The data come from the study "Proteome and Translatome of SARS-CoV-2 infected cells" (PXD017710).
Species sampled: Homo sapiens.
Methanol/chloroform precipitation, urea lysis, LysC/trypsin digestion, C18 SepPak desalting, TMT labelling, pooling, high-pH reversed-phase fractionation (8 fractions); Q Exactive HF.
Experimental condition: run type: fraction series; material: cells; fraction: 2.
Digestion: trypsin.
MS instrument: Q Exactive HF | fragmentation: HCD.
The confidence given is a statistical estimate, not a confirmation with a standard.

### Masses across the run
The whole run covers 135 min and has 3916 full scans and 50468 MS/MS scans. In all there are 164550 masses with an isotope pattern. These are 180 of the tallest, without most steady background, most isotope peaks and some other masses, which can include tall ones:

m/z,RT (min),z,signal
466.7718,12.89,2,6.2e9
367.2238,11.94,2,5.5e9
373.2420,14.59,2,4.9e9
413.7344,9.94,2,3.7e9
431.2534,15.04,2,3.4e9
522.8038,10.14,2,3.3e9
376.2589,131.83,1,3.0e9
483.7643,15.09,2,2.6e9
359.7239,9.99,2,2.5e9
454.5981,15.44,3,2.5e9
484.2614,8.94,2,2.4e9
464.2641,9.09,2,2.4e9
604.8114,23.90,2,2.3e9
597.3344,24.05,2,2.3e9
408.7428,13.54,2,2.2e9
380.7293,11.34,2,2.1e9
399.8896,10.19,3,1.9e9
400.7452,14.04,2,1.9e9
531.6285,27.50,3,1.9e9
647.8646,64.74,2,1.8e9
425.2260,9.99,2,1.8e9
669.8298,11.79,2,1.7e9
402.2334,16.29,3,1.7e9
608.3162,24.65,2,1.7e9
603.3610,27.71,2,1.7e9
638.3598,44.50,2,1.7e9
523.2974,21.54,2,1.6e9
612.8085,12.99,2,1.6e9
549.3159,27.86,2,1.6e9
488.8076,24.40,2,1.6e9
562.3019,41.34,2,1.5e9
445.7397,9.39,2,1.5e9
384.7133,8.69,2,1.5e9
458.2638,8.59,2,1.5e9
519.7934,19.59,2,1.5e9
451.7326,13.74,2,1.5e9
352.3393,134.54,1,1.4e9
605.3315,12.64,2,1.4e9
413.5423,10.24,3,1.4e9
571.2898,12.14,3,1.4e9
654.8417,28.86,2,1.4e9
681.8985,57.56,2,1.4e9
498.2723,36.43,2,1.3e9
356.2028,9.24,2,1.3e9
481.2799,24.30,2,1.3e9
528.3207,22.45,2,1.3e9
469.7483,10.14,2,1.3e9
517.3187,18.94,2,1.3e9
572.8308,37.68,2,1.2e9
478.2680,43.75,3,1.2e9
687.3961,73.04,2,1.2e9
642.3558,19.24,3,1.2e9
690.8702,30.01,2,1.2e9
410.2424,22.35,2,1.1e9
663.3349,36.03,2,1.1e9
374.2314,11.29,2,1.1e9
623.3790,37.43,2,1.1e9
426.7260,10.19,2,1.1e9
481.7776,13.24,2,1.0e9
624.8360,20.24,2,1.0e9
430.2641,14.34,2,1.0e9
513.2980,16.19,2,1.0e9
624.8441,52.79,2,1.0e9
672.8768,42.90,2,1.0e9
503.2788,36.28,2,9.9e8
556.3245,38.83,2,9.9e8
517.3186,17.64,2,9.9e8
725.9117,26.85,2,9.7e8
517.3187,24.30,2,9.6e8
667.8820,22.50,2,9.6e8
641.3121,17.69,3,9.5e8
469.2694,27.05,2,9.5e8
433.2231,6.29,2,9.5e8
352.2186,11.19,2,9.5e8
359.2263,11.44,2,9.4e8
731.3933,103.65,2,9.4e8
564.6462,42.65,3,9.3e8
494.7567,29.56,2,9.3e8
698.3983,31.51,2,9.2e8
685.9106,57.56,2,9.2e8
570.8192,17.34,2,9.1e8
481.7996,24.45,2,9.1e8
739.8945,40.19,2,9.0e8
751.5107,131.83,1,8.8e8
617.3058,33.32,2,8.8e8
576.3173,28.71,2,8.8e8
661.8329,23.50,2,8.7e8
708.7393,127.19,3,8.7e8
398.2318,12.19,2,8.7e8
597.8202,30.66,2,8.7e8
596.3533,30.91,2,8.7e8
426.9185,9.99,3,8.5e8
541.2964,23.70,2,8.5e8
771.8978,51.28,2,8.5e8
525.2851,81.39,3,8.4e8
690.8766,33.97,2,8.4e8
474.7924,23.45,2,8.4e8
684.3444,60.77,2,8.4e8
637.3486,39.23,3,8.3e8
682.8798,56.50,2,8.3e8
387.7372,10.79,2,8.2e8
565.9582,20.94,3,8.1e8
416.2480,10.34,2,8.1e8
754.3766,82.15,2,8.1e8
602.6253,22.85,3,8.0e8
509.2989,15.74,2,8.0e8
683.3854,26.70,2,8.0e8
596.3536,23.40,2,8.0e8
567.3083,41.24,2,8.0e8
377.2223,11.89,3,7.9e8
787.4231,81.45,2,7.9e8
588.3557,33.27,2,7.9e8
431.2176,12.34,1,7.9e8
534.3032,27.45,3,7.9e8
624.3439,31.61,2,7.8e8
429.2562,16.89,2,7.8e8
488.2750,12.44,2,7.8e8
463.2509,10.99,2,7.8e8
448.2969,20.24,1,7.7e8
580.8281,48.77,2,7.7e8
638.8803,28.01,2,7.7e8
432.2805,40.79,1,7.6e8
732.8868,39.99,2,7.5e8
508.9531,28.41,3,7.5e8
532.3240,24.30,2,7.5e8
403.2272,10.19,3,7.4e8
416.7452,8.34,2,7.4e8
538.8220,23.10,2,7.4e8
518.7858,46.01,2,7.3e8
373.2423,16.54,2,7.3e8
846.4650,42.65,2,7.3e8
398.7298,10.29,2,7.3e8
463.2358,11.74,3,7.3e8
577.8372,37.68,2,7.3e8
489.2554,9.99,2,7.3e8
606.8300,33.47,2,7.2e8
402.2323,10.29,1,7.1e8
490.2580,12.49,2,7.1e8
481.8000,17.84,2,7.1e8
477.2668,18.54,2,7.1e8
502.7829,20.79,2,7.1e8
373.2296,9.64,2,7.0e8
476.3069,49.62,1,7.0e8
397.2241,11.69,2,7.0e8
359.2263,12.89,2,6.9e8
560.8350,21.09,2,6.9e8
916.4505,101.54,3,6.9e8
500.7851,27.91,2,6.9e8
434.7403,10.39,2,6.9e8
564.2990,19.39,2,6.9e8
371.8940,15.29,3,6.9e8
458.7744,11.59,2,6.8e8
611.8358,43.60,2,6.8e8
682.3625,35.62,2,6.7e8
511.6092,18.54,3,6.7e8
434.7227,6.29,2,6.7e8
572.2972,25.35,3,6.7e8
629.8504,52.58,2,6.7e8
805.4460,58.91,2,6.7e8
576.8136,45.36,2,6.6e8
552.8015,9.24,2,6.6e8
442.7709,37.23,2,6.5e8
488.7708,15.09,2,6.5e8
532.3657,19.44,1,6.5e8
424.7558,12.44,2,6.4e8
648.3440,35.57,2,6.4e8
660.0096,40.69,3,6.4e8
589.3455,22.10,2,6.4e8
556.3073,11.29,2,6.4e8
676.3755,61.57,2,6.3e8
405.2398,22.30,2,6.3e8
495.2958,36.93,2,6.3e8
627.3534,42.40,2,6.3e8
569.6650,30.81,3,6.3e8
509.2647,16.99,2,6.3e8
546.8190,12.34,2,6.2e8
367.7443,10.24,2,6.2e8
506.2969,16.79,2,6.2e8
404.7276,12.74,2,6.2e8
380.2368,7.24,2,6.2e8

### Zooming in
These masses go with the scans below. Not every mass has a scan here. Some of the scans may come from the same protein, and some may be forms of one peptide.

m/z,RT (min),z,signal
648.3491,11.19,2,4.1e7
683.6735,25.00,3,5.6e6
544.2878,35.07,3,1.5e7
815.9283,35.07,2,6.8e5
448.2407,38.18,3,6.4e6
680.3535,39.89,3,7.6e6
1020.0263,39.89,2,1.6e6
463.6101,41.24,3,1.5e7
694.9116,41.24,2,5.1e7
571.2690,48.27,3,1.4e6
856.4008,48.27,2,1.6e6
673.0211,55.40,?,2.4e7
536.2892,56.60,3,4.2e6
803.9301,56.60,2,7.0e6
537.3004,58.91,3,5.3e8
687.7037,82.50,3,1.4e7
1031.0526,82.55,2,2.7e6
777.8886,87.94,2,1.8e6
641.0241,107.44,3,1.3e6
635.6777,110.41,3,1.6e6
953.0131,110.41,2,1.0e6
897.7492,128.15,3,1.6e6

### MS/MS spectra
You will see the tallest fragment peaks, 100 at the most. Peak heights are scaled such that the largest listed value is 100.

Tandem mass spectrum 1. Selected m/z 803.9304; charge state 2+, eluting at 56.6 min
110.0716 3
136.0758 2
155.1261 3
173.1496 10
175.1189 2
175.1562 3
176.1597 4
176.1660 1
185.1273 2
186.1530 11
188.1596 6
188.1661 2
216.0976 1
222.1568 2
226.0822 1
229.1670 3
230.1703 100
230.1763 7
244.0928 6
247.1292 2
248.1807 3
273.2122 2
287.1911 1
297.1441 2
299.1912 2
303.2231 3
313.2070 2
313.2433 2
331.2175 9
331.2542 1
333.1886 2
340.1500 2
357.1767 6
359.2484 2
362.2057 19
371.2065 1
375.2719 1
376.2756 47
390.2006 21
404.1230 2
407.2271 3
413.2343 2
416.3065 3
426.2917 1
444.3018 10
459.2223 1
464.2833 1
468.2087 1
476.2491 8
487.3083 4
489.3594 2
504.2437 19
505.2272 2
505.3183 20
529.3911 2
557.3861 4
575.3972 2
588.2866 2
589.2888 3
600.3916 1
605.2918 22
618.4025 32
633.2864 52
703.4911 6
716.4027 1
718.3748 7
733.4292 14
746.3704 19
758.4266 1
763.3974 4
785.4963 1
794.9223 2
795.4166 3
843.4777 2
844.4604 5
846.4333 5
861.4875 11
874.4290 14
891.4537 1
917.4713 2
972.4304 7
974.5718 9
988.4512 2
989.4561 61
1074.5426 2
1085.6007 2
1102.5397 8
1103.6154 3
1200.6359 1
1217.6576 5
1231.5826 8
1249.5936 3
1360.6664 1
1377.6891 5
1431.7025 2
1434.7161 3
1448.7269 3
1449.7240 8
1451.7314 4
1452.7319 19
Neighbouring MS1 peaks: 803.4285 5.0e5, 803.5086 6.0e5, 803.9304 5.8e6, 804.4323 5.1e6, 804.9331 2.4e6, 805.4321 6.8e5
Peptide call: (+229.16)-C(+57.02)NELQDIEK(+229.16)
Reliability: 99%
Interpreted peaks:
| m/z | ion |
|---|---|
| 216.0976 | int(NE-CO) |
| 226.0822 | int(NE-H2O) |
| 230.1703 | whole tag |
| 244.0928 | int(NE) |
| 357.1767 | int(NEL) |
| 359.2484 | y1-NH3 |
| 362.2057 | a1 |
| 376.2756 | y1 |
| 390.2006 | b1 |
| 476.2491 | a2 |
| 487.3083 | y2-H2O |
| 504.2437 | b2 |
| 505.3183 | y2 |
| 600.3916 | y3-H2O |
| 605.2918 | a3 |
| 618.4025 | y3 |
| 633.2864 | b3 |
| 716.4027 | y4-NH3 |
| 718.3748 | a4 |
| 733.4292 | y4 |
| 746.3704 | b4 |
| 794.9223 | prec-H2O++ |
| 795.4166 | prec-NH3++ |
| 843.4777 | y5-H2O |
| 844.4604 | y5-NH3 |
| 846.4333 | a5 |
| 861.4875 | y5 |
| 874.4290 | b5 |
| 972.4304 | b6-NH3 |
| 974.5718 | y6 |
| 989.4561 | b6 |
| 1074.5426 | a7 |
| 1085.6007 | y7-H2O |
| 1102.5397 | b7 |
| 1103.6154 | y7 |
| 1200.6359 | y8-NH3 |
| 1217.6576 | y8 |
| 1231.5826 | b8 |

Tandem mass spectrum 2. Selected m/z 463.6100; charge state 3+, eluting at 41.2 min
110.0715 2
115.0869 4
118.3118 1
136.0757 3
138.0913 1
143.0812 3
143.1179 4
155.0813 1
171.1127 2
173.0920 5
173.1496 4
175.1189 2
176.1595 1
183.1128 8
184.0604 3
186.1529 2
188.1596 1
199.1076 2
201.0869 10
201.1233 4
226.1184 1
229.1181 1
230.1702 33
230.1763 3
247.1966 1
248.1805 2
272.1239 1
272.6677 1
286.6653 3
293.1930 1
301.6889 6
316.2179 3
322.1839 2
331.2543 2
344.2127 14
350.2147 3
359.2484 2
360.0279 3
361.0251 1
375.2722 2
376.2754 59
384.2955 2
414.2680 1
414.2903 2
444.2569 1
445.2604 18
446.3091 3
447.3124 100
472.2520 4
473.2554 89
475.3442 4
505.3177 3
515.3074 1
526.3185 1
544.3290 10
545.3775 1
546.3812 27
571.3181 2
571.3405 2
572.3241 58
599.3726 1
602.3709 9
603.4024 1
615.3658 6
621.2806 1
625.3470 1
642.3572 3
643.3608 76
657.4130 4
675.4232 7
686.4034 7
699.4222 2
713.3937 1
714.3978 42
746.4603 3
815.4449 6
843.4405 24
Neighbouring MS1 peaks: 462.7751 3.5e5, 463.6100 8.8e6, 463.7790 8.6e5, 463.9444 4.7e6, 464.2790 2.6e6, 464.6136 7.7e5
Peptide call: (+229.16)-NEVAAEVAK(+229.16)
Reliability: 99%
Interpreted peaks:
| m/z | ion |
|---|---|
| 115.0869 | int(AA-CO) |
| 143.0812 | int(AA) |
| 143.1179 | int(VA-CO) |
| 171.1127 | int(VA) |
| 173.0920 | int(AE-CO) |
| 201.0869 | int(AE) |
| 201.1233 | int(EV-CO) |
| 229.1181 | int(EV) |
| 230.1702 | whole tag |
| 272.1239 | int(AAE) |
| 316.2179 | a1 |
| 344.2127 | b1 |
| 359.2484 | y1-NH3 |
| 376.2754 | y1 |
| 445.2604 | a2 |
| 447.3124 | y2 |
| 473.2554 | b2 |
| 544.3290 | a3 |
| 546.3812 | y3 |
| 572.3241 | b3 |
| 615.3658 | a4 |
| 625.3470 | b4-H2O |
| 643.3608 | b4 |
| 657.4130 | y4-H2O |
| 675.4232 | y4 |
| 686.4034 | a5 |
| 714.3978 | b5 |
| 746.4603 | y5 |
| 815.4449 | a6 |
| 843.4405 | b6 |

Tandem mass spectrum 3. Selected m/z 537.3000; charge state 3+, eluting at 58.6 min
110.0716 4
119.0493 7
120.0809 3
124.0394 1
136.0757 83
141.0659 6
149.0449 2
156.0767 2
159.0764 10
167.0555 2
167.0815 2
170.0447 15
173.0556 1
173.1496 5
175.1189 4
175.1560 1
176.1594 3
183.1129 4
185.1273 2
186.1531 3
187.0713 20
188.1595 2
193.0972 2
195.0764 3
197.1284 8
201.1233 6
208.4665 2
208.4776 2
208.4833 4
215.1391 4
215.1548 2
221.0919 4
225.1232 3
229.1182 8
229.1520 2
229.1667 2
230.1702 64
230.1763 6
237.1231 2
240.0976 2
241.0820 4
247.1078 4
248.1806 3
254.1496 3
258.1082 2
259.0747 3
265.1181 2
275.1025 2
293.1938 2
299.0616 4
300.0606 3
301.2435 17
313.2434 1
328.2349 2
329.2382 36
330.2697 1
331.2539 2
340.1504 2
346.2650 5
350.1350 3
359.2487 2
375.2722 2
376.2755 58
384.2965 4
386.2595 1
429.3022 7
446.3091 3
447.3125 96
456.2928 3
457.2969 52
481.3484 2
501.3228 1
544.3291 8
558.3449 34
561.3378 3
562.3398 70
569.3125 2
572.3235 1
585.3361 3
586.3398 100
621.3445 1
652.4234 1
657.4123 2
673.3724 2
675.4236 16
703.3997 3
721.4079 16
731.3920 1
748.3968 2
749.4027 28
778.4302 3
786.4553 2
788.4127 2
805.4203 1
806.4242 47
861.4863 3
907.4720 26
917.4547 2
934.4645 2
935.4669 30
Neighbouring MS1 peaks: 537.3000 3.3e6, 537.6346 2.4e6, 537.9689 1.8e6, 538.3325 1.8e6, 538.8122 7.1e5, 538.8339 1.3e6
Peptide call: (+229.16)-VQEYGELDAK(+229.16)
Reliability: 99%
Interpreted peaks:
| m/z | ion |
|---|---|
| 136.0757 | imm(Y) |
| 159.0764 | int(GE-CO) |
| 187.0713 | int(GE) |
| 193.0972 | int(YG-CO) |
| 201.1233 | int(LD-CO) |
| 221.0919 | int(YG) |
| 229.1182 | int(LD) |
| 230.1702 | whole tag |
| 240.0976 | int(QE-H2O) |
| 258.1082 | int(QE) |
| 301.2435 | a1 |
| 329.2382 | b1 |
| 350.1350 | int(EYG) |
| 359.2487 | y1-NH3 |
| 376.2755 | y1 |
| 429.3022 | a2 |
| 447.3125 | y2 |
| 457.2969 | b2 |
| 544.3291 | y3-H2O |
| 558.3449 | a3 |
| 562.3398 | y3 |
| 569.3125 | b3-NH3 |
| 586.3398 | b3 |
| 657.4123 | y4-H2O |
| 675.4236 | y4 |
| 721.4079 | a4 |
| 731.3920 | b4-H2O |
| 749.4027 | b4 |
| 778.4302 | a5 |
| 786.4553 | y5-H2O |
| 788.4127 | b5-H2O |
| 806.4242 | b5 |
| 861.4863 | y6 |
| 907.4720 | a6 |
| 917.4547 | b6-H2O |
| 935.4669 | b6 |

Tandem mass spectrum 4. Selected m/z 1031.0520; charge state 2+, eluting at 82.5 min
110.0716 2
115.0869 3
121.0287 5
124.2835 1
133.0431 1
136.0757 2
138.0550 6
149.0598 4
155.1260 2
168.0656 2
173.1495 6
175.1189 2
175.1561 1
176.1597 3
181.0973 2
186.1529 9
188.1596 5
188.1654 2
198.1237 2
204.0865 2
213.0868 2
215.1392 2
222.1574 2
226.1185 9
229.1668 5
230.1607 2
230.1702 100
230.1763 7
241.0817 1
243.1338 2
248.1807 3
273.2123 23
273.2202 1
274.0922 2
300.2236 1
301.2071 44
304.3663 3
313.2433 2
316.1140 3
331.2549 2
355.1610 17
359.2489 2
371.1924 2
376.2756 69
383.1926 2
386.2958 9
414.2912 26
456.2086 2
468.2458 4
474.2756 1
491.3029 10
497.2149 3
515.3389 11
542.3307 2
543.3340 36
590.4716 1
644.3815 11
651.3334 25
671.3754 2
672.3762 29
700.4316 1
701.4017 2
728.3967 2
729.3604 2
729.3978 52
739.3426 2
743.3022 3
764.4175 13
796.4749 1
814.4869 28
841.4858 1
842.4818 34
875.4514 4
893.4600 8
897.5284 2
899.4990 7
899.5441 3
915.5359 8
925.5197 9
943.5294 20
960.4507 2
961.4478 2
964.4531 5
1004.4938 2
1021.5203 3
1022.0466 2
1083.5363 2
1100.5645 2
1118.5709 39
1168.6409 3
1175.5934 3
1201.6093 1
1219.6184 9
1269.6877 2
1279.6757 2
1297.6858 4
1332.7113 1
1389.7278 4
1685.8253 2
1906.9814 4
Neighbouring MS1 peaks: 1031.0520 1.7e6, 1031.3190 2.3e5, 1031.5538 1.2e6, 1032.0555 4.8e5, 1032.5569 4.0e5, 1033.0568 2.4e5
Peptide call: (+229.16)-ALEEGLTPQEIC(+57.02)DK(+229.16)
Reliability: 99%
Interpreted peaks:
| m/z | ion |
|---|---|
| 133.0431 | imm(C(cam)) |
| 198.1237 | int(PQ-CO) |
| 215.1392 | int(LT) |
| 226.1185 | int(PQ) |
| 230.1702 | whole tag |
| 243.1338 | int(LE) |
| 273.2123 | a1 |
| 301.2071 | b1 |
| 316.1140 | int(EEG) |
| 355.1610 | int(PQE) |
| 359.2489 | y1-NH3 |
| 371.1924 | int(QEI) |
| 376.2756 | y1 |
| 386.2958 | a2 |
| 414.2912 | b2 |
| 456.2086 | int(TPQE) |
| 468.2458 | int(PQEI) |
| 474.2756 | y2-NH3 |
| 491.3029 | y2 |
| 515.3389 | a3 |
| 543.3340 | b3 |
| 644.3815 | a4 |
| 651.3334 | y3 |
| 672.3762 | b4 |
| 701.4017 | a5 |
| 729.3978 | b5 |
| 743.3022 | int(PQEIC(+57.02)D) |
| 764.4175 | y4 |
| 814.4869 | a6 |
| 842.4818 | b6 |
| 875.4514 | y5-H2O |
| 893.4600 | y5 |
| 915.5359 | a7 |
| 925.5197 | b7-H2O |
| 943.5294 | b7 |
| 1004.4938 | y6-NH3 |
| 1021.5203 | y6 |
| 1022.0466 | prec-H2O++ |
| 1100.5645 | y7-H2O |
| 1118.5709 | y7 |
| 1168.6409 | b9 |
| 1201.6093 | y8-H2O |
| 1219.6184 | y8 |
| 1269.6877 | a10 |
| 1279.6757 | b10-H2O |
| 1297.6858 | b10 |
| 1332.7113 | y9 |
| 1389.7278 | y10 |
| 1685.8253 | b13 |

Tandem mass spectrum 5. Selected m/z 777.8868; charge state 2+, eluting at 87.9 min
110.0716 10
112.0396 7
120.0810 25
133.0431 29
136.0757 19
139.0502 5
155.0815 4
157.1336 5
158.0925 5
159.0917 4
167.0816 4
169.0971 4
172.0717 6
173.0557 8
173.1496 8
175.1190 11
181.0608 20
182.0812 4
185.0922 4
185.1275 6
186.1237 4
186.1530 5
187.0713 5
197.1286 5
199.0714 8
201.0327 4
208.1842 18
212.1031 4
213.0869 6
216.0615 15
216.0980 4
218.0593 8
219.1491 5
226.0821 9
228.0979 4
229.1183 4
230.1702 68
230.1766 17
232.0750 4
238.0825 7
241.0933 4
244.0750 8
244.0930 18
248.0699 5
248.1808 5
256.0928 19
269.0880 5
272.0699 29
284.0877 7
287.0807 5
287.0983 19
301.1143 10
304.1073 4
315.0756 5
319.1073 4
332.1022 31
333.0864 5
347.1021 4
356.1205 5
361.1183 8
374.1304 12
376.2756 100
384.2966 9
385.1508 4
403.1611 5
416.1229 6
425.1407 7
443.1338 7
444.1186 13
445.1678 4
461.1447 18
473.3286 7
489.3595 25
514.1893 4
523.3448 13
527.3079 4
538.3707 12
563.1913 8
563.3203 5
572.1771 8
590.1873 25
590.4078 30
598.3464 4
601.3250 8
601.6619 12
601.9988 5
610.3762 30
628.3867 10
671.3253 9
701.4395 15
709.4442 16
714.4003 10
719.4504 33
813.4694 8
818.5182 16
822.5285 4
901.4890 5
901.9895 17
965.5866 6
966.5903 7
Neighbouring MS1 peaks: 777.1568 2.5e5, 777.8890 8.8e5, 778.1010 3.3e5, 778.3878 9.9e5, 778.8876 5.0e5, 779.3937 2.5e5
Peptide call: (+42.01)-SC(+57.02)GNEFVETLK(+229.16)
Reliability: 99%
Interpreted peaks:
| m/z | ion |
|---|---|
| 120.0810 | imm(F) |
| 133.0431 | imm(C(cam)) |
| 230.1702 | whole tag |
| 272.0699 | b2-H2O |
| 301.1143 | int(GNE) |
| 319.1073 | a3 |
| 332.1022 | int(C(+57.02)GN) |
| 347.1021 | b3 |
| 376.2756 | y1 |
| 443.1338 | b4-H2O |
| 444.1186 | b4-NH3 |
| 461.1447 | b4 |
| 489.3595 | y2 |
| 572.1771 | b5-H2O |
| 590.1873 | b5 |
| 590.4078 | y3 |
| 701.4395 | y4-H2O |
| 719.4504 | y4 |
| 818.5182 | y5 |
| 965.5866 | y6 |
| 966.5903 | y6 isotope |

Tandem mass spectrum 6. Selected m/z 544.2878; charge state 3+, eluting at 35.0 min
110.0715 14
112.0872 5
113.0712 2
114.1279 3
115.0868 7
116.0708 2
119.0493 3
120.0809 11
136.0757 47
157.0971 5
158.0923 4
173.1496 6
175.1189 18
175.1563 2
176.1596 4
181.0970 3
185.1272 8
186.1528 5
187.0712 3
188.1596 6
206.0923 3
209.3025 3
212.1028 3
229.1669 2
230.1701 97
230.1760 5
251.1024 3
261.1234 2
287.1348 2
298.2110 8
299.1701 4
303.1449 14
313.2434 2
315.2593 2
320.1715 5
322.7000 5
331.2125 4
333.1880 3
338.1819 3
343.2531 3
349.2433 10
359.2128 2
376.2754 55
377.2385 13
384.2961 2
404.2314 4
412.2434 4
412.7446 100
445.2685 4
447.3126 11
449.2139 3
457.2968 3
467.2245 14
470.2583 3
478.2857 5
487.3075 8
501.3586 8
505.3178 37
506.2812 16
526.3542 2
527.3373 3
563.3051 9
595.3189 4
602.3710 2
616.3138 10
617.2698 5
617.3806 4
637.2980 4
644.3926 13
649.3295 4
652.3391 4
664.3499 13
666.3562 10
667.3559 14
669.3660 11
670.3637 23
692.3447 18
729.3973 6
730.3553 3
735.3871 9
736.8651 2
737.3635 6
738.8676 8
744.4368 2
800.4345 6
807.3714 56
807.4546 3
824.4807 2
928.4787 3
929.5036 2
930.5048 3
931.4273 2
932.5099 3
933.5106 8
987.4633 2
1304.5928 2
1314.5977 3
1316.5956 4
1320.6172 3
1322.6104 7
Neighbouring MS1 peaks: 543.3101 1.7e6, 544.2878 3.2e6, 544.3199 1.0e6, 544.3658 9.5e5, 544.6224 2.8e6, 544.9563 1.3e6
Peptide call: (+229.16)-FEGEDYREK(+229.16)
Reliability: 99%
Interpreted peaks:
| m/z | ion |
|---|---|
| 112.0872 | imm(R-NH3) |
| 120.0809 | imm(F) |
| 136.0757 | imm(Y) |
| 187.0712 | int(EG) |
| 230.1701 | whole tag |
| 320.1715 | int(YR) |
| 322.7000 | y3-NH3++ |
| 331.2125 | y3++ |
| 349.2433 | a1 |
| 376.2754 | y1 |
| 377.2385 | b1 |
| 404.2314 | y4-NH3++ |
| 412.7446 | y4++ |
| 449.2139 | int(YRE) |
| 470.2583 | y5++ |
| 478.2857 | a2 |
| 487.3075 | y2-H2O |
| 505.3178 | y2 |
| 506.2812 | b2 |
| 563.3051 | b3 |
| 644.3926 | y3-NH3 |
| 664.3499 | a4 |
| 692.3447 | b4 |
| 807.3714 | b5 |
| 807.4546 | y4-NH3 |
| 824.4807 | y4 |

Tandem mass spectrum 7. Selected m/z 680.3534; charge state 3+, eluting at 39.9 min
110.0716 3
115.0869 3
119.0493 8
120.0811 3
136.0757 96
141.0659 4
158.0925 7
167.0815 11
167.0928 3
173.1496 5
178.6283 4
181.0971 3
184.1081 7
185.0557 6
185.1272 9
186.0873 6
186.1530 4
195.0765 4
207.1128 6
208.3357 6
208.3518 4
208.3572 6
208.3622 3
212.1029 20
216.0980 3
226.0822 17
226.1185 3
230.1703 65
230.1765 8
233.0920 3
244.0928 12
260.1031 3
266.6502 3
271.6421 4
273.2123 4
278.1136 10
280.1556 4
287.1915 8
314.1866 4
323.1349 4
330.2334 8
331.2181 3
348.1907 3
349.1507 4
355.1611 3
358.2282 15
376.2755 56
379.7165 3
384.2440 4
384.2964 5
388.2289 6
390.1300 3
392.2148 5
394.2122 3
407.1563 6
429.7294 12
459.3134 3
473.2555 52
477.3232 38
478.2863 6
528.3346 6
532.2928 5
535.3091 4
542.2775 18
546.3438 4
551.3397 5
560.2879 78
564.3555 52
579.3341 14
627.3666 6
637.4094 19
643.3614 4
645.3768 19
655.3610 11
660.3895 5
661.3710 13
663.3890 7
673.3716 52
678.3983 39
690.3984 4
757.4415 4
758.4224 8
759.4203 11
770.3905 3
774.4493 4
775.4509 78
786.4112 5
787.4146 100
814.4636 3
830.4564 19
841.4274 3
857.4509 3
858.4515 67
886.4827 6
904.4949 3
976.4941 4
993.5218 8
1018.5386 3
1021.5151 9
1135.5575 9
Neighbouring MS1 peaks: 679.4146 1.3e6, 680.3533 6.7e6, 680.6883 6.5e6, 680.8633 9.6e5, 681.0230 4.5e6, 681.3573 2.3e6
Peptide call: (+229.16)-QDSINAYNEPNSTK(+229.16)
Reliability: 99%
Interpreted peaks:
| m/z | ion |
|---|---|
| 136.0757 | imm(Y) |
| 158.0925 | int(NA-CO) |
| 184.1081 | int(PN-CO) |
| 186.0873 | int(NA) |
| 212.1029 | int(PN) |
| 216.0980 | int(NE-CO) |
| 226.0822 | int(NE-H2O) |
| 230.1703 | whole tag |
| 244.0928 | int(NE) |
| 278.1136 | int(YN) |
| 330.2334 | a1 |
| 349.1507 | int(NAY) |
| 358.2282 | b1 |
| 376.2755 | y1 |
| 379.7165 | y5-NH3++ |
| 388.2289 | y5++ |
| 407.1563 | int(YNE) |
| 459.3134 | y2-H2O |
| 473.2555 | b2 |
| 477.3232 | y2 |
| 532.2928 | a3 |
| 542.2775 | b3-H2O |
| 546.3438 | y3-H2O |
| 560.2879 | b3 |
| 564.3555 | y3 |
| 645.3768 | a4 |
| 655.3610 | b4-H2O |
| 660.3895 | y4-H2O |
| 661.3710 | y4-NH3 |
| 673.3716 | b4 |
| 678.3983 | y4 |
| 757.4415 | y5-H2O |
| 758.4224 | y5-NH3 |
| 759.4203 | a5 |
| 770.3905 | b5-NH3 |
| 775.4509 | y5 |
| 787.4146 | b5 |
| 830.4564 | a6 |
| 858.4515 | b6 |
| 886.4827 | y6-H2O |
| 904.4949 | y6 |
| 993.5218 | a7 |
| 1018.5386 | y7 |
| 1021.5151 | b7 |
| 1135.5575 | b8 |

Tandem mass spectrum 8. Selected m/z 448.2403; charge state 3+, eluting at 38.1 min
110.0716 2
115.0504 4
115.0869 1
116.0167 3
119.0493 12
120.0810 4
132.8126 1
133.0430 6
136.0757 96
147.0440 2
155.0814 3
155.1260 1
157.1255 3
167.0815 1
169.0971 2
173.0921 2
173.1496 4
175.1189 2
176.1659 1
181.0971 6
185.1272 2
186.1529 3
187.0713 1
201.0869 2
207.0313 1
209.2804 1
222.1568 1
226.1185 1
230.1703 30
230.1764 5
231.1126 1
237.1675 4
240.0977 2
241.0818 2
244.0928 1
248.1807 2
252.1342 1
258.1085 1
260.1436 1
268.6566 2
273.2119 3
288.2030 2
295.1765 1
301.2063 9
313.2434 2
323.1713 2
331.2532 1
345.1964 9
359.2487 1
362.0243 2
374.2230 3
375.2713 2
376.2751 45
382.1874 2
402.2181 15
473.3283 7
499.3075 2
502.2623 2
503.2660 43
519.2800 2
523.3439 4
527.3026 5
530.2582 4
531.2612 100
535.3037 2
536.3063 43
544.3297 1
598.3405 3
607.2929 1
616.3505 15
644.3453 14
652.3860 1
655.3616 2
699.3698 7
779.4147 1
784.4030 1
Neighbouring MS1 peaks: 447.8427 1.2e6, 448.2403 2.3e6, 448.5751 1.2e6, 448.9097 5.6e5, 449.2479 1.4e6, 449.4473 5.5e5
Peptide call: (+229.16)-DGEIYC(+57.02)K(+229.16)
Reliability: 50%
Other possibilities: (+229.16)-DGELYC(+57.02)K(+229.16) (50%)
Mass alone cannot separate the I and L versions.
Interpreted peaks for the first candidate:
| m/z | ion |
|---|---|
| 133.0430 | imm(C(cam)) |
| 136.0757 | imm(Y) |
| 187.0713 | int(GE) |
| 230.1703 | whole tag |
| 260.1436 | y2-NH3++ |
| 268.6566 | y2++ |
| 345.1964 | b1 |
| 359.2487 | y1-NH3 |
| 374.2230 | a2 |
| 376.2751 | y1 |
| 402.2181 | b2 |
| 503.2660 | a3 |
| 519.2800 | y2-NH3 |
| 531.2612 | b3 |
| 536.3063 | y2 |
| 616.3505 | a4 |
| 644.3453 | b4 |
| 699.3698 | y3 |

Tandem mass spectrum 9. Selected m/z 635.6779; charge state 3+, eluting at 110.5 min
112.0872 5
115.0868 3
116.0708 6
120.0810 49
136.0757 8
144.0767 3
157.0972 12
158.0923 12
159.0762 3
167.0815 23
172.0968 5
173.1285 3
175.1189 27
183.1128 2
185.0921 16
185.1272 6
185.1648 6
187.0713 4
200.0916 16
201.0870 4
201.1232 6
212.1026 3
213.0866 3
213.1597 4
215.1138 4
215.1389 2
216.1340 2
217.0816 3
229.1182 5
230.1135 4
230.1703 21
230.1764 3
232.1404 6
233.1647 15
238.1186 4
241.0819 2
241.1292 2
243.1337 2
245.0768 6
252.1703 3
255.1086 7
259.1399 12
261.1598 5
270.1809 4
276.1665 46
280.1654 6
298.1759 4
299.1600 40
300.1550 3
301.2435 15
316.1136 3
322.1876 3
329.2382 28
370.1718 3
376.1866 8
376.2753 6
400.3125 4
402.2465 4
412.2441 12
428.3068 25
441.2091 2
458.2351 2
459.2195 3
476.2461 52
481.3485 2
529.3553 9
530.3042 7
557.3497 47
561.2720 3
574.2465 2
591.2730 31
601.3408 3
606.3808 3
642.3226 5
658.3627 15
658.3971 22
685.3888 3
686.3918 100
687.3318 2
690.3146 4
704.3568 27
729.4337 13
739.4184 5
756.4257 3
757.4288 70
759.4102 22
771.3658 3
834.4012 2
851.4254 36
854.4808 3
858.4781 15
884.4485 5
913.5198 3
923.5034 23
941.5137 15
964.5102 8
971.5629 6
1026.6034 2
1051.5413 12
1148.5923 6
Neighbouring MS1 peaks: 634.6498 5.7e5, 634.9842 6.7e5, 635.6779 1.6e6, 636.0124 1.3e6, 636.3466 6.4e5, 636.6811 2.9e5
Peptide call: (+229.16)-VVEEAPSIFLDAETR
Reliability: 99%
Interpreted peaks:
| m/z | ion |
|---|---|
| 112.0872 | imm(R-NH3) |
| 120.0810 | imm(F) |
| 157.0972 | int(PS-CO) |
| 158.0923 | y1-NH3 |
| 159.0762 | int(DA-CO) |
| 167.0815 | int(PS-H2O) |
| 173.1285 | int(SI-CO) |
| 175.1189 | y1 |
| 183.1128 | int(SI-H2O) |
| 185.0921 | int(PS) |
| 187.0713 | int(DA) |
| 201.0870 | int(EA) |
| 201.1232 | int(SI) |
| 229.1182 | int(VE) |
| 230.1135 | y4-NH3++ |
| 230.1703 | whole tag |
| 233.1647 | int(IF-CO) |
| 259.1399 | y2-NH3 |
| 261.1598 | int(IF) |
| 276.1665 | y2 |
| 280.1654 | int(PSI-H2O) |
| 298.1759 | int(PSI) |
| 300.1550 | int(LDA) |
| 301.2435 | a1 |
| 316.1136 | int(DAE) |
| 329.2382 | b1 |
| 376.1866 | int(FLD) |
| 400.3125 | a2 |
| 428.3068 | b2 |
| 458.2351 | y4-H2O |
| 459.2195 | y4-NH3 |
| 476.2461 | y4 |
| 529.3553 | a3 |
| 557.3497 | b3 |
| 574.2465 | y5-NH3 |
| 591.2730 | y5 |
| 658.3971 | a4 |
| 686.3918 | b4 |
| 687.3318 | y6-NH3 |
| 704.3568 | y6 |
| 729.4337 | a5 |
| 739.4184 | b5-H2O |
| 757.4288 | b5 |
| 834.4012 | y7-NH3 |
| 851.4254 | y7 |
| 854.4808 | b6 |
| 913.5198 | a7 |
| 923.5034 | b7-H2O |
| 941.5137 | b7 |
| 964.5102 | y8 |
| 1051.5413 | y9 |
| 1148.5923 | y10 |

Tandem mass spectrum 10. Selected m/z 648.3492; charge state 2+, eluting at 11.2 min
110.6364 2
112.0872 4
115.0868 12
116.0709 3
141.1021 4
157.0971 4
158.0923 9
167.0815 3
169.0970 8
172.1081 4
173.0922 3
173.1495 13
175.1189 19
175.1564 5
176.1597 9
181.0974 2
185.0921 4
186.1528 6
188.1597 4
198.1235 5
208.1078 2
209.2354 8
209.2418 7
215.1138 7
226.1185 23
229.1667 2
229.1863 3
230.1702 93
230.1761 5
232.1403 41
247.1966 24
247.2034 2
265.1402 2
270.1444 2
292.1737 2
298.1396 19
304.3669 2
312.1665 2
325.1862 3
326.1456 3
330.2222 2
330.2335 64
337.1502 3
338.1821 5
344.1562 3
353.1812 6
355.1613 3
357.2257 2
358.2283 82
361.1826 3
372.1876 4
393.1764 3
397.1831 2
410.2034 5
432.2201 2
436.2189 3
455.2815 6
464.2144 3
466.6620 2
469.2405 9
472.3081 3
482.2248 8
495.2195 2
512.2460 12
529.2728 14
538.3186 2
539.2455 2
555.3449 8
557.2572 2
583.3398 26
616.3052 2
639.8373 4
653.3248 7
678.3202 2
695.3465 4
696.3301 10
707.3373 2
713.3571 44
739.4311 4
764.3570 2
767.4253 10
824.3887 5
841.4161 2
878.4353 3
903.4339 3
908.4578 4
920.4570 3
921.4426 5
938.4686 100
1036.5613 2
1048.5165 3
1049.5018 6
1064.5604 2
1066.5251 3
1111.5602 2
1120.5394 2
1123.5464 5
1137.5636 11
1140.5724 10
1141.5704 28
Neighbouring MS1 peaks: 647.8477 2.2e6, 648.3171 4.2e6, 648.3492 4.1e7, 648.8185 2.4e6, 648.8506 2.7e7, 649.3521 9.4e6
Peptide call: (+229.16)-QPQPSPAEGR
Reliability: 99%
Interpreted peaks:
| m/z | ion |
|---|---|
| 112.0872 | imm(R-NH3) |
| 141.1021 | int(PA-CO) |
| 157.0971 | int(PS-CO) |
| 158.0923 | y1-NH3 |
| 167.0815 | int(PS-H2O) |
| 169.0970 | int(PA) |
| 175.1189 | y1 |
| 185.0921 | int(PS) |
| 198.1235 | int(PQ-CO) |
| 215.1138 | y2-NH3 |
| 226.1185 | int(PQ) |
| 230.1702 | whole tag |
| 232.1403 | y2 |
| 265.1402 | y5++ |
| 298.1396 | int(PAE) |
| 330.2335 | a1 |
| 344.1562 | y3-NH3 |
| 353.1812 | int(PSPA) |
| 355.1613 | int(PAEG) |
| 358.2283 | b1 |
| 361.1826 | y3 |
| 410.2034 | int(PQPS) |
| 432.2201 | y4 |
| 455.2815 | b2 |
| 482.2248 | int(PSPAE) |
| 512.2460 | y5-NH3 |
| 529.2728 | y5 |
| 539.2455 | int(PSPAEG) |
| 555.3449 | a3 |
| 583.3398 | b3 |
| 616.3052 | y6 |
| 639.8373 | prec-NH3++ |
| 695.3465 | y7-H2O |
| 696.3301 | y7-NH3 |
| 713.3571 | y7 |
| 739.4311 | a5 |
| 767.4253 | b5 |
| 824.3887 | y8-NH3 |
| 841.4161 | y8 |
| 920.4570 | y9-H2O |
| 921.4426 | y9-NH3 |
| 938.4686 | y9 |
| 1036.5613 | a8 |
| 1064.5604 | b8 |

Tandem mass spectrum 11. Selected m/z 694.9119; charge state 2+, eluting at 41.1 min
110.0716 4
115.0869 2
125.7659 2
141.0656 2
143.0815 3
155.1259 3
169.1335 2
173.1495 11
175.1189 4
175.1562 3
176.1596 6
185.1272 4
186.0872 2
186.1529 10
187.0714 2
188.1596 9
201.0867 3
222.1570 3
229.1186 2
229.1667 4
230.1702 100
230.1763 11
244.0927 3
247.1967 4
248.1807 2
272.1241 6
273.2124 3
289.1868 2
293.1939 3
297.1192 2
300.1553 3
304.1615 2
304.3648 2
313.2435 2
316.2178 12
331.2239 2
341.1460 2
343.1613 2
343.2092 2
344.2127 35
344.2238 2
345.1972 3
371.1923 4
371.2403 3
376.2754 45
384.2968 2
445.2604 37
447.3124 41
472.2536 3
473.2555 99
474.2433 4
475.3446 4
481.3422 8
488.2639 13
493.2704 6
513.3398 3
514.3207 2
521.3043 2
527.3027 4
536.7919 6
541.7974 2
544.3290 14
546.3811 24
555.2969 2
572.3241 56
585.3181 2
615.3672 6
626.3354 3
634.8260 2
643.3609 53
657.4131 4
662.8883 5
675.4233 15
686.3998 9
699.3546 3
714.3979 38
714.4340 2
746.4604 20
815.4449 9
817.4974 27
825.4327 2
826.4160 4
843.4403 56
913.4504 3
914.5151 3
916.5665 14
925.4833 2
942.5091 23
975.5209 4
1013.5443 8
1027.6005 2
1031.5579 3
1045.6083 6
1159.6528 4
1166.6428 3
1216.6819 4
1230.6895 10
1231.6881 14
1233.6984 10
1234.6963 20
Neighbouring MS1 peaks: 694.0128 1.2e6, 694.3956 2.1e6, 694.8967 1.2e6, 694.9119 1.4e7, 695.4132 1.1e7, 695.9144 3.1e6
The same neutral mass as scan 2, at another charge and at about the same time. Recurring here: scan 2's b4, b5, b6, y1, y2, y3, y4 and y5.
Peptide call: (+229.16)-NEVAAEVAK(+229.16)
Reliability: 99%
Interpreted peaks:
| m/z | ion |
|---|---|
| 115.0869 | int(AA-CO) |
| 143.0815 | int(AA) |
| 201.0867 | int(AE) |
| 229.1186 | int(EV) |
| 230.1702 | whole tag |
| 272.1241 | int(AAE) |
| 300.1553 | int(EVA) |
| 316.2178 | a1 |
| 344.2127 | b1 |
| 371.1923 | int(EVAA) |
| 376.2754 | y1 |
| 445.2604 | a2 |
| 447.3124 | y2 |
| 473.2555 | b2 |
| 544.3290 | a3 |
| 546.3811 | y3 |
| 555.2969 | b3-NH3 |
| 572.3241 | b3 |
| 615.3672 | a4 |
| 626.3354 | b4-NH3 |
| 643.3609 | b4 |
| 657.4131 | y4-H2O |
| 675.4233 | y4 |
| 686.3998 | prec-NH3++ |
| 714.3979 | b5 |
| 746.4604 | y5 |
| 815.4449 | a6 |
| 817.4974 | y6 |
| 825.4327 | b6-H2O |
| 826.4160 | b6-NH3 |
| 843.4403 | b6 |
| 914.5151 | a7 |
| 916.5665 | y7 |
| 925.4833 | b7-NH3 |
| 942.5091 | b7 |
| 1013.5443 | b8 |
| 1027.6005 | y8-H2O |
| 1045.6083 | y8 |

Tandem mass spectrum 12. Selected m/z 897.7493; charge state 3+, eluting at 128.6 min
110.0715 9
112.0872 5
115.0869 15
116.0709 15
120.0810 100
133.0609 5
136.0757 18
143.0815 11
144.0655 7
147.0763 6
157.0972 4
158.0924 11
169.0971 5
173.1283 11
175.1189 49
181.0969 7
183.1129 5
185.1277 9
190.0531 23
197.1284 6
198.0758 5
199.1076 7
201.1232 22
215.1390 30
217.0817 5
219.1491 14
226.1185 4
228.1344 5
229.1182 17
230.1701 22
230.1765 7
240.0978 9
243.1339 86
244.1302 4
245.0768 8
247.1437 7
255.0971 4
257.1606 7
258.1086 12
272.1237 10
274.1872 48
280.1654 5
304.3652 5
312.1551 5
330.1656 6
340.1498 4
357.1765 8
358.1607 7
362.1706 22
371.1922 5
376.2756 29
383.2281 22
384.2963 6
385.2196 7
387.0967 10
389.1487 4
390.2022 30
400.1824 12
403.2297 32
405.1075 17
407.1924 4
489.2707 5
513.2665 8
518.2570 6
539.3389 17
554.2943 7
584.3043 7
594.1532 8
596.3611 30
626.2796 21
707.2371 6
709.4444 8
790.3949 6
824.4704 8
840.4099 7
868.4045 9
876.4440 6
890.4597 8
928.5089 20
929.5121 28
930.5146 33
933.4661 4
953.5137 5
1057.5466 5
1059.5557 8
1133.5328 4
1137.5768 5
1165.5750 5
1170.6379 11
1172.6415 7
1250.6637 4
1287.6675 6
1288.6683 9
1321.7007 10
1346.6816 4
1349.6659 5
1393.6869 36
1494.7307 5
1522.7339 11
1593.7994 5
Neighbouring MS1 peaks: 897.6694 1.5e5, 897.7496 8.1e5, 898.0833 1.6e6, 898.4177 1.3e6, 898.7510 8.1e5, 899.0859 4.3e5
Peptide call: (+42.01)-M(+15.99)EC(+57.02)DLMETDILESLEDLGYK(+229.16)
Reliability: 90%
Interpreted peaks:
| m/z | ion |
|---|---|
| 136.0757 | imm(Y) |
| 190.0531 | b1 |
| 230.1701 | whole tag |
| 255.0971 | b2-CH4SO |
| 376.2756 | y1 |
| 539.3389 | y2 |
| 594.1532 | b4 |
| 596.3611 | y3 |
| 707.2371 | b5 |
| 709.4444 | y4 |
| 824.4704 | y5 |
| 953.5137 | y6 |

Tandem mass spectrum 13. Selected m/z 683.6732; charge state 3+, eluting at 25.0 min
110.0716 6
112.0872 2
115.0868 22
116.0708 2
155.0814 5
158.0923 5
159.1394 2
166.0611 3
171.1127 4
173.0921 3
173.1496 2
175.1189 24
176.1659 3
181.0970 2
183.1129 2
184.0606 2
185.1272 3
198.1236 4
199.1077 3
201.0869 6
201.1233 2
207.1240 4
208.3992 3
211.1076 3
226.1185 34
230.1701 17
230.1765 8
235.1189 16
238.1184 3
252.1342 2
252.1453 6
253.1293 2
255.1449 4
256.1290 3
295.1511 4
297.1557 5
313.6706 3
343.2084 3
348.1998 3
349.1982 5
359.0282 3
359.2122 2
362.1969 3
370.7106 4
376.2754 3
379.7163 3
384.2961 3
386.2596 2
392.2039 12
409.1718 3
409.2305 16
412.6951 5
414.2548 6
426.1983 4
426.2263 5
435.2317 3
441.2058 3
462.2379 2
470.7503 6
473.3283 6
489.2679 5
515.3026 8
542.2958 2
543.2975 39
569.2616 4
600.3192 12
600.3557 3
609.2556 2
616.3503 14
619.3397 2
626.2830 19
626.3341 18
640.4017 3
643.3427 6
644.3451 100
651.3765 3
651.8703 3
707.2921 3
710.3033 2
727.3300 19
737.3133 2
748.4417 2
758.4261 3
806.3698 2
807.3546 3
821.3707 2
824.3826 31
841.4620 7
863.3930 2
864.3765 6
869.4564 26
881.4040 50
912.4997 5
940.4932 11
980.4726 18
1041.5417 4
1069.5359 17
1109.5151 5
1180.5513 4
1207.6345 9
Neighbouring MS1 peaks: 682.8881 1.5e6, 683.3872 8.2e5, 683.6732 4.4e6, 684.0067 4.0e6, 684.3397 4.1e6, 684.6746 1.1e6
Peptide call: (+229.16)-PSETPQAEVGPTGC(+57.02)PHR
Reliability: 99%
Interpreted peaks:
| m/z | ion |
|---|---|
| 110.0716 | imm(H) |
| 112.0872 | imm(R-NH3) |
| 155.0814 | int(GP) |
| 158.0923 | y1-NH3 |
| 171.1127 | int(TP-CO) |
| 173.0921 | int(AE-CO) |
| 175.1189 | y1 |
| 181.0970 | int(TP-H2O) |
| 198.1236 | int(PQ-CO) |
| 199.1077 | int(TP) |
| 201.0869 | int(AE) |
| 207.1240 | int(PH-CO) |
| 226.1185 | int(PQ) |
| 230.1701 | whole tag |
| 235.1189 | int(PH) |
| 238.1184 | int(GPT-H2O) |
| 256.1290 | int(GPT) |
| 295.1511 | y2-NH3 |
| 297.1557 | int(PQA) |
| 386.2596 | a2 |
| 392.2039 | y3-NH3 |
| 409.2305 | y3 |
| 412.6951 | y7++ |
| 414.2548 | b2 |
| 426.1983 | int(PQAE) |
| 441.2058 | y8++ |
| 515.3026 | a3 |
| 543.2975 | b3 |
| 569.2616 | y4 |
| 609.2556 | y5-NH3 |
| 616.3503 | a4 |
| 626.2830 | y5 |
| 626.3341 | b4-H2O |
| 644.3451 | b4 |
| 710.3033 | y6-NH3 |
| 727.3300 | y6 |
| 806.3698 | y7-H2O |
| 807.3546 | y7-NH3 |
| 824.3826 | y7 |
| 841.4620 | a6 |
| 863.3930 | y8-H2O |
| 864.3765 | y8-NH3 |
| 869.4564 | b6 |
| 881.4040 | y8 |
| 912.4997 | a7 |
| 940.4932 | b7 |
| 980.4726 | y9 |
| 1041.5417 | a8 |
| 1069.5359 | b8 |
| 1109.5151 | y10 |
| 1180.5513 | y11 |

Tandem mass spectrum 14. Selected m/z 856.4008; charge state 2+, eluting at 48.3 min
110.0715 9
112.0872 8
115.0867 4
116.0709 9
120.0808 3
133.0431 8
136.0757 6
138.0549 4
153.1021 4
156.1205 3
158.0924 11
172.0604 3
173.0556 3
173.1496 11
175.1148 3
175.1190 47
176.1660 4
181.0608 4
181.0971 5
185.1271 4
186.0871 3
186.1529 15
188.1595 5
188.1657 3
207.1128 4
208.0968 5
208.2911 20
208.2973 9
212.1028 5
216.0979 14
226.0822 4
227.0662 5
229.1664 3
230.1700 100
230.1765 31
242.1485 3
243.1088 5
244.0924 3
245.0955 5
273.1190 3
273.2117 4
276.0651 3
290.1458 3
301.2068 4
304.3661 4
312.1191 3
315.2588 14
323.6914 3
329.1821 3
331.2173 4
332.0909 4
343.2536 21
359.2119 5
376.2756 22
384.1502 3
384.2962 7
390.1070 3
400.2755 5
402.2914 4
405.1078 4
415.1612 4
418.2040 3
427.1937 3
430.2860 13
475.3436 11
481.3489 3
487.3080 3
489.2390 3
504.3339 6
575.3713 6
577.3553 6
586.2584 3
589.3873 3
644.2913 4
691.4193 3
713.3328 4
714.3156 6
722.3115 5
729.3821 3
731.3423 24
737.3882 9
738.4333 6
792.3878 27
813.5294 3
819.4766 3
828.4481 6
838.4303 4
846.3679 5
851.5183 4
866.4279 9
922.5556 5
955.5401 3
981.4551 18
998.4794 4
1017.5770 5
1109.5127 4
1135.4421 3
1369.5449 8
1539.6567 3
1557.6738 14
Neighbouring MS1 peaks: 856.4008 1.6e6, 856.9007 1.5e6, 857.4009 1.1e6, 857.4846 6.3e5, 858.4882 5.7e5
Peptide call: (+229.16)-LSFC(+57.02)EDQNAQDR
Reliability: 99%
Interpreted peaks:
| m/z | ion |
|---|---|
| 112.0872 | imm(R-NH3) |
| 120.0808 | imm(F) |
| 133.0431 | imm(C(cam)) |
| 158.0924 | y1-NH3 |
| 175.1190 | y1 |
| 230.1700 | whole tag |
| 273.1190 | y2-NH3 |
| 290.1458 | y2 |
| 315.2588 | a1 |
| 343.2536 | b1 |
| 402.2914 | a2 |
| 405.1078 | int(C(+57.02)ED) |
| 418.2040 | y3 |
| 430.2860 | b2 |
| 489.2390 | y4 |
| 577.3553 | b3 |
| 586.2584 | y5-NH3 |
| 713.3328 | y6-H2O |
| 714.3156 | y6-NH3 |
| 731.3423 | y6 |
| 737.3882 | b4 |
| 838.4303 | a5 |
| 846.3679 | y7 |
| 866.4279 | b5 |
| 981.4551 | b6 |
| 1109.5127 | b7 |
| 1135.4421 | y9 |
| 1369.5449 | y11 |

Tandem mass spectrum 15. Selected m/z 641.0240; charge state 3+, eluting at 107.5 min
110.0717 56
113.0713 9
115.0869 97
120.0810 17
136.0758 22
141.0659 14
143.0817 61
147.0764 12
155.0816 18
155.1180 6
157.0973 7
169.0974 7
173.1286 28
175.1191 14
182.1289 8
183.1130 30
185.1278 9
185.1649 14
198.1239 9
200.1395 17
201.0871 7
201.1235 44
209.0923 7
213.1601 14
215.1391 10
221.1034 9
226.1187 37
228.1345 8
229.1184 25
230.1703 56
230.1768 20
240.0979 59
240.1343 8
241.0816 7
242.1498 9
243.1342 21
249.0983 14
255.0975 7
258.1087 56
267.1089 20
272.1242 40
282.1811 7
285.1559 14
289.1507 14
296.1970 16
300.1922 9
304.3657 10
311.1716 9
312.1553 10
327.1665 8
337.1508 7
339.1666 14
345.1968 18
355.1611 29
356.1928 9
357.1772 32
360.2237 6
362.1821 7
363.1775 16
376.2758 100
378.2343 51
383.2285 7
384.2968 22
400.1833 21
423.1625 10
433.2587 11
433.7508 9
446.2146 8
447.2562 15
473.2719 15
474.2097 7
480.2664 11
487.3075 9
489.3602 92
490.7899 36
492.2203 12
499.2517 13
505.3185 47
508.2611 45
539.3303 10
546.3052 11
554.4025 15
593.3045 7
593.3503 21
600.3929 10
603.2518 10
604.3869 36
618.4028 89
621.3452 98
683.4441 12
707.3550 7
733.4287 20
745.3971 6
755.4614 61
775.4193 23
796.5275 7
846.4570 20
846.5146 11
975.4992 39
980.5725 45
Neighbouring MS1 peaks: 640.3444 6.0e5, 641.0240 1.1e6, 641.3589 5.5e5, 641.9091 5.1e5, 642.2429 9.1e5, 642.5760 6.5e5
Peptide call: (+229.16)-DYIPGAEVLEVEK(+229.16) picked at isotope +1
Reliability: 90%
Interpreted peaks:
| m/z | ion |
|---|---|
| 136.0758 | imm(Y) |
| 226.1187 | int(PGA) |
| 230.1703 | whole tag |
| 240.0979 | int(GAE-H2O) |
| 258.1087 | int(GAE) |
| 345.1968 | b1 |
| 355.1611 | int(PGAE) |
| 357.1772 | int(GAEV) |
| 376.2758 | y1 |
| 480.2664 | a2 |
| 487.3075 | y2-H2O |
| 505.3185 | y2 |
| 508.2611 | b2 |
| 593.3503 | a3 |
| 604.3869 | y3 |
| 621.3452 | b3 |
| 733.4287 | y4 |
| 775.4193 | b5 |
| 846.4570 | b6 |
| 846.5146 | y5 |
| 975.4992 | b7 |

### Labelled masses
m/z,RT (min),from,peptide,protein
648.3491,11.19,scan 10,(+229.16)-QPQPSPAEGR,MARS1
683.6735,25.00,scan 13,(+229.16)-PSETPQAEVGPTGC(+57.02)PHR,CBS
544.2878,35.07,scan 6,(+229.16)-FEGEDYREK(+229.16),SMARCA5 (or a close relative)
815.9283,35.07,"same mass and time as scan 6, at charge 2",(+229.16)-FEGEDYREK(+229.16),SMARCA5 (or a close relative)
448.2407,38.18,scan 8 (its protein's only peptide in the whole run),(+229.16)-DGEIYC(+57.02)K(+229.16) (I or L uncertain),CSRP1 (or a close relative) (rests on one peptide)
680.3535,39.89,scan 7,(+229.16)-QDSINAYNEPNSTK(+229.16),SMARCA5
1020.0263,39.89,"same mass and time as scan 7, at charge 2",(+229.16)-QDSINAYNEPNSTK(+229.16),SMARCA5
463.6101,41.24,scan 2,(+229.16)-NEVAAEVAK(+229.16),MARS1
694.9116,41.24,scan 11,(+229.16)-NEVAAEVAK(+229.16),MARS1
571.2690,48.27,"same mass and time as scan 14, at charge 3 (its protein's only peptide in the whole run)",(+229.16)-LSFC(+57.02)EDQNAQDR,MAP4 (rests on one peptide)
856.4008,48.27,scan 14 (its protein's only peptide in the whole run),(+229.16)-LSFC(+57.02)EDQNAQDR,MAP4 (rests on one peptide)
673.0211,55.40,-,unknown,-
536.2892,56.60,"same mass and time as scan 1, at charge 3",(+229.16)-C(+57.02)NELQDIEK(+229.16),SMARCA5 (or a close relative)
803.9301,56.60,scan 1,(+229.16)-C(+57.02)NELQDIEK(+229.16),SMARCA5 (or a close relative)
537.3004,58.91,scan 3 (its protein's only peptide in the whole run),(+229.16)-VQEYGELDAK(+229.16),SDAD1 (rests on one peptide)
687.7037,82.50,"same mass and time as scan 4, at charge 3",(+229.16)-ALEEGLTPQEIC(+57.02)DK(+229.16),MARS1
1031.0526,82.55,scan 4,(+229.16)-ALEEGLTPQEIC(+57.02)DK(+229.16),MARS1
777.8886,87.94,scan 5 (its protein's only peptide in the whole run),(+42.01)-SC(+57.02)GNEFVETLK(+229.16),HAUS3 (rests on one peptide)
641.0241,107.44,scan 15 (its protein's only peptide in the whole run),(+229.16)-DYIPGAEVLEVEK(+229.16) picked at isotope +1,SDAD1 (rests on one peptide)
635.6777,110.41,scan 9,(+229.16)-VVEEAPSIFLDAETR,PCCA
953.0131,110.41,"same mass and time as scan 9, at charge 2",(+229.16)-VVEEAPSIFLDAETR,PCCA
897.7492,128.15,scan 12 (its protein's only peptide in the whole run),(+42.01)-M(+15.99)EC(+57.02)DLMETDILESLEDLGYK(+229.16),FAM98A (rests on one peptide)

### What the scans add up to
- Scans 1, 6 and 7: 3 peptides of SWI/SNF-related matrix-associated actin-dependent regulator of chromatin subfamily A member 5 (SMARCA5, O60264). These scans cover residues 539-552, 714-722 and 891-899 of its 1052 residues. 2 of the peptides could also come from a close relative.
- Scans 2, 4, 10 and 11: 3 peptides of Methionine--tRNA ligase, cytoplasmic (MARS1, P56192). These scans cover residues 205-214, 322-335 and 867-875 of its 900 residues.
- Scans 3 and 15: 2 peptides of Protein SDA1 homolog (SDAD1, Q9NVU7). These scans cover residues 464-486 of its 687 residues.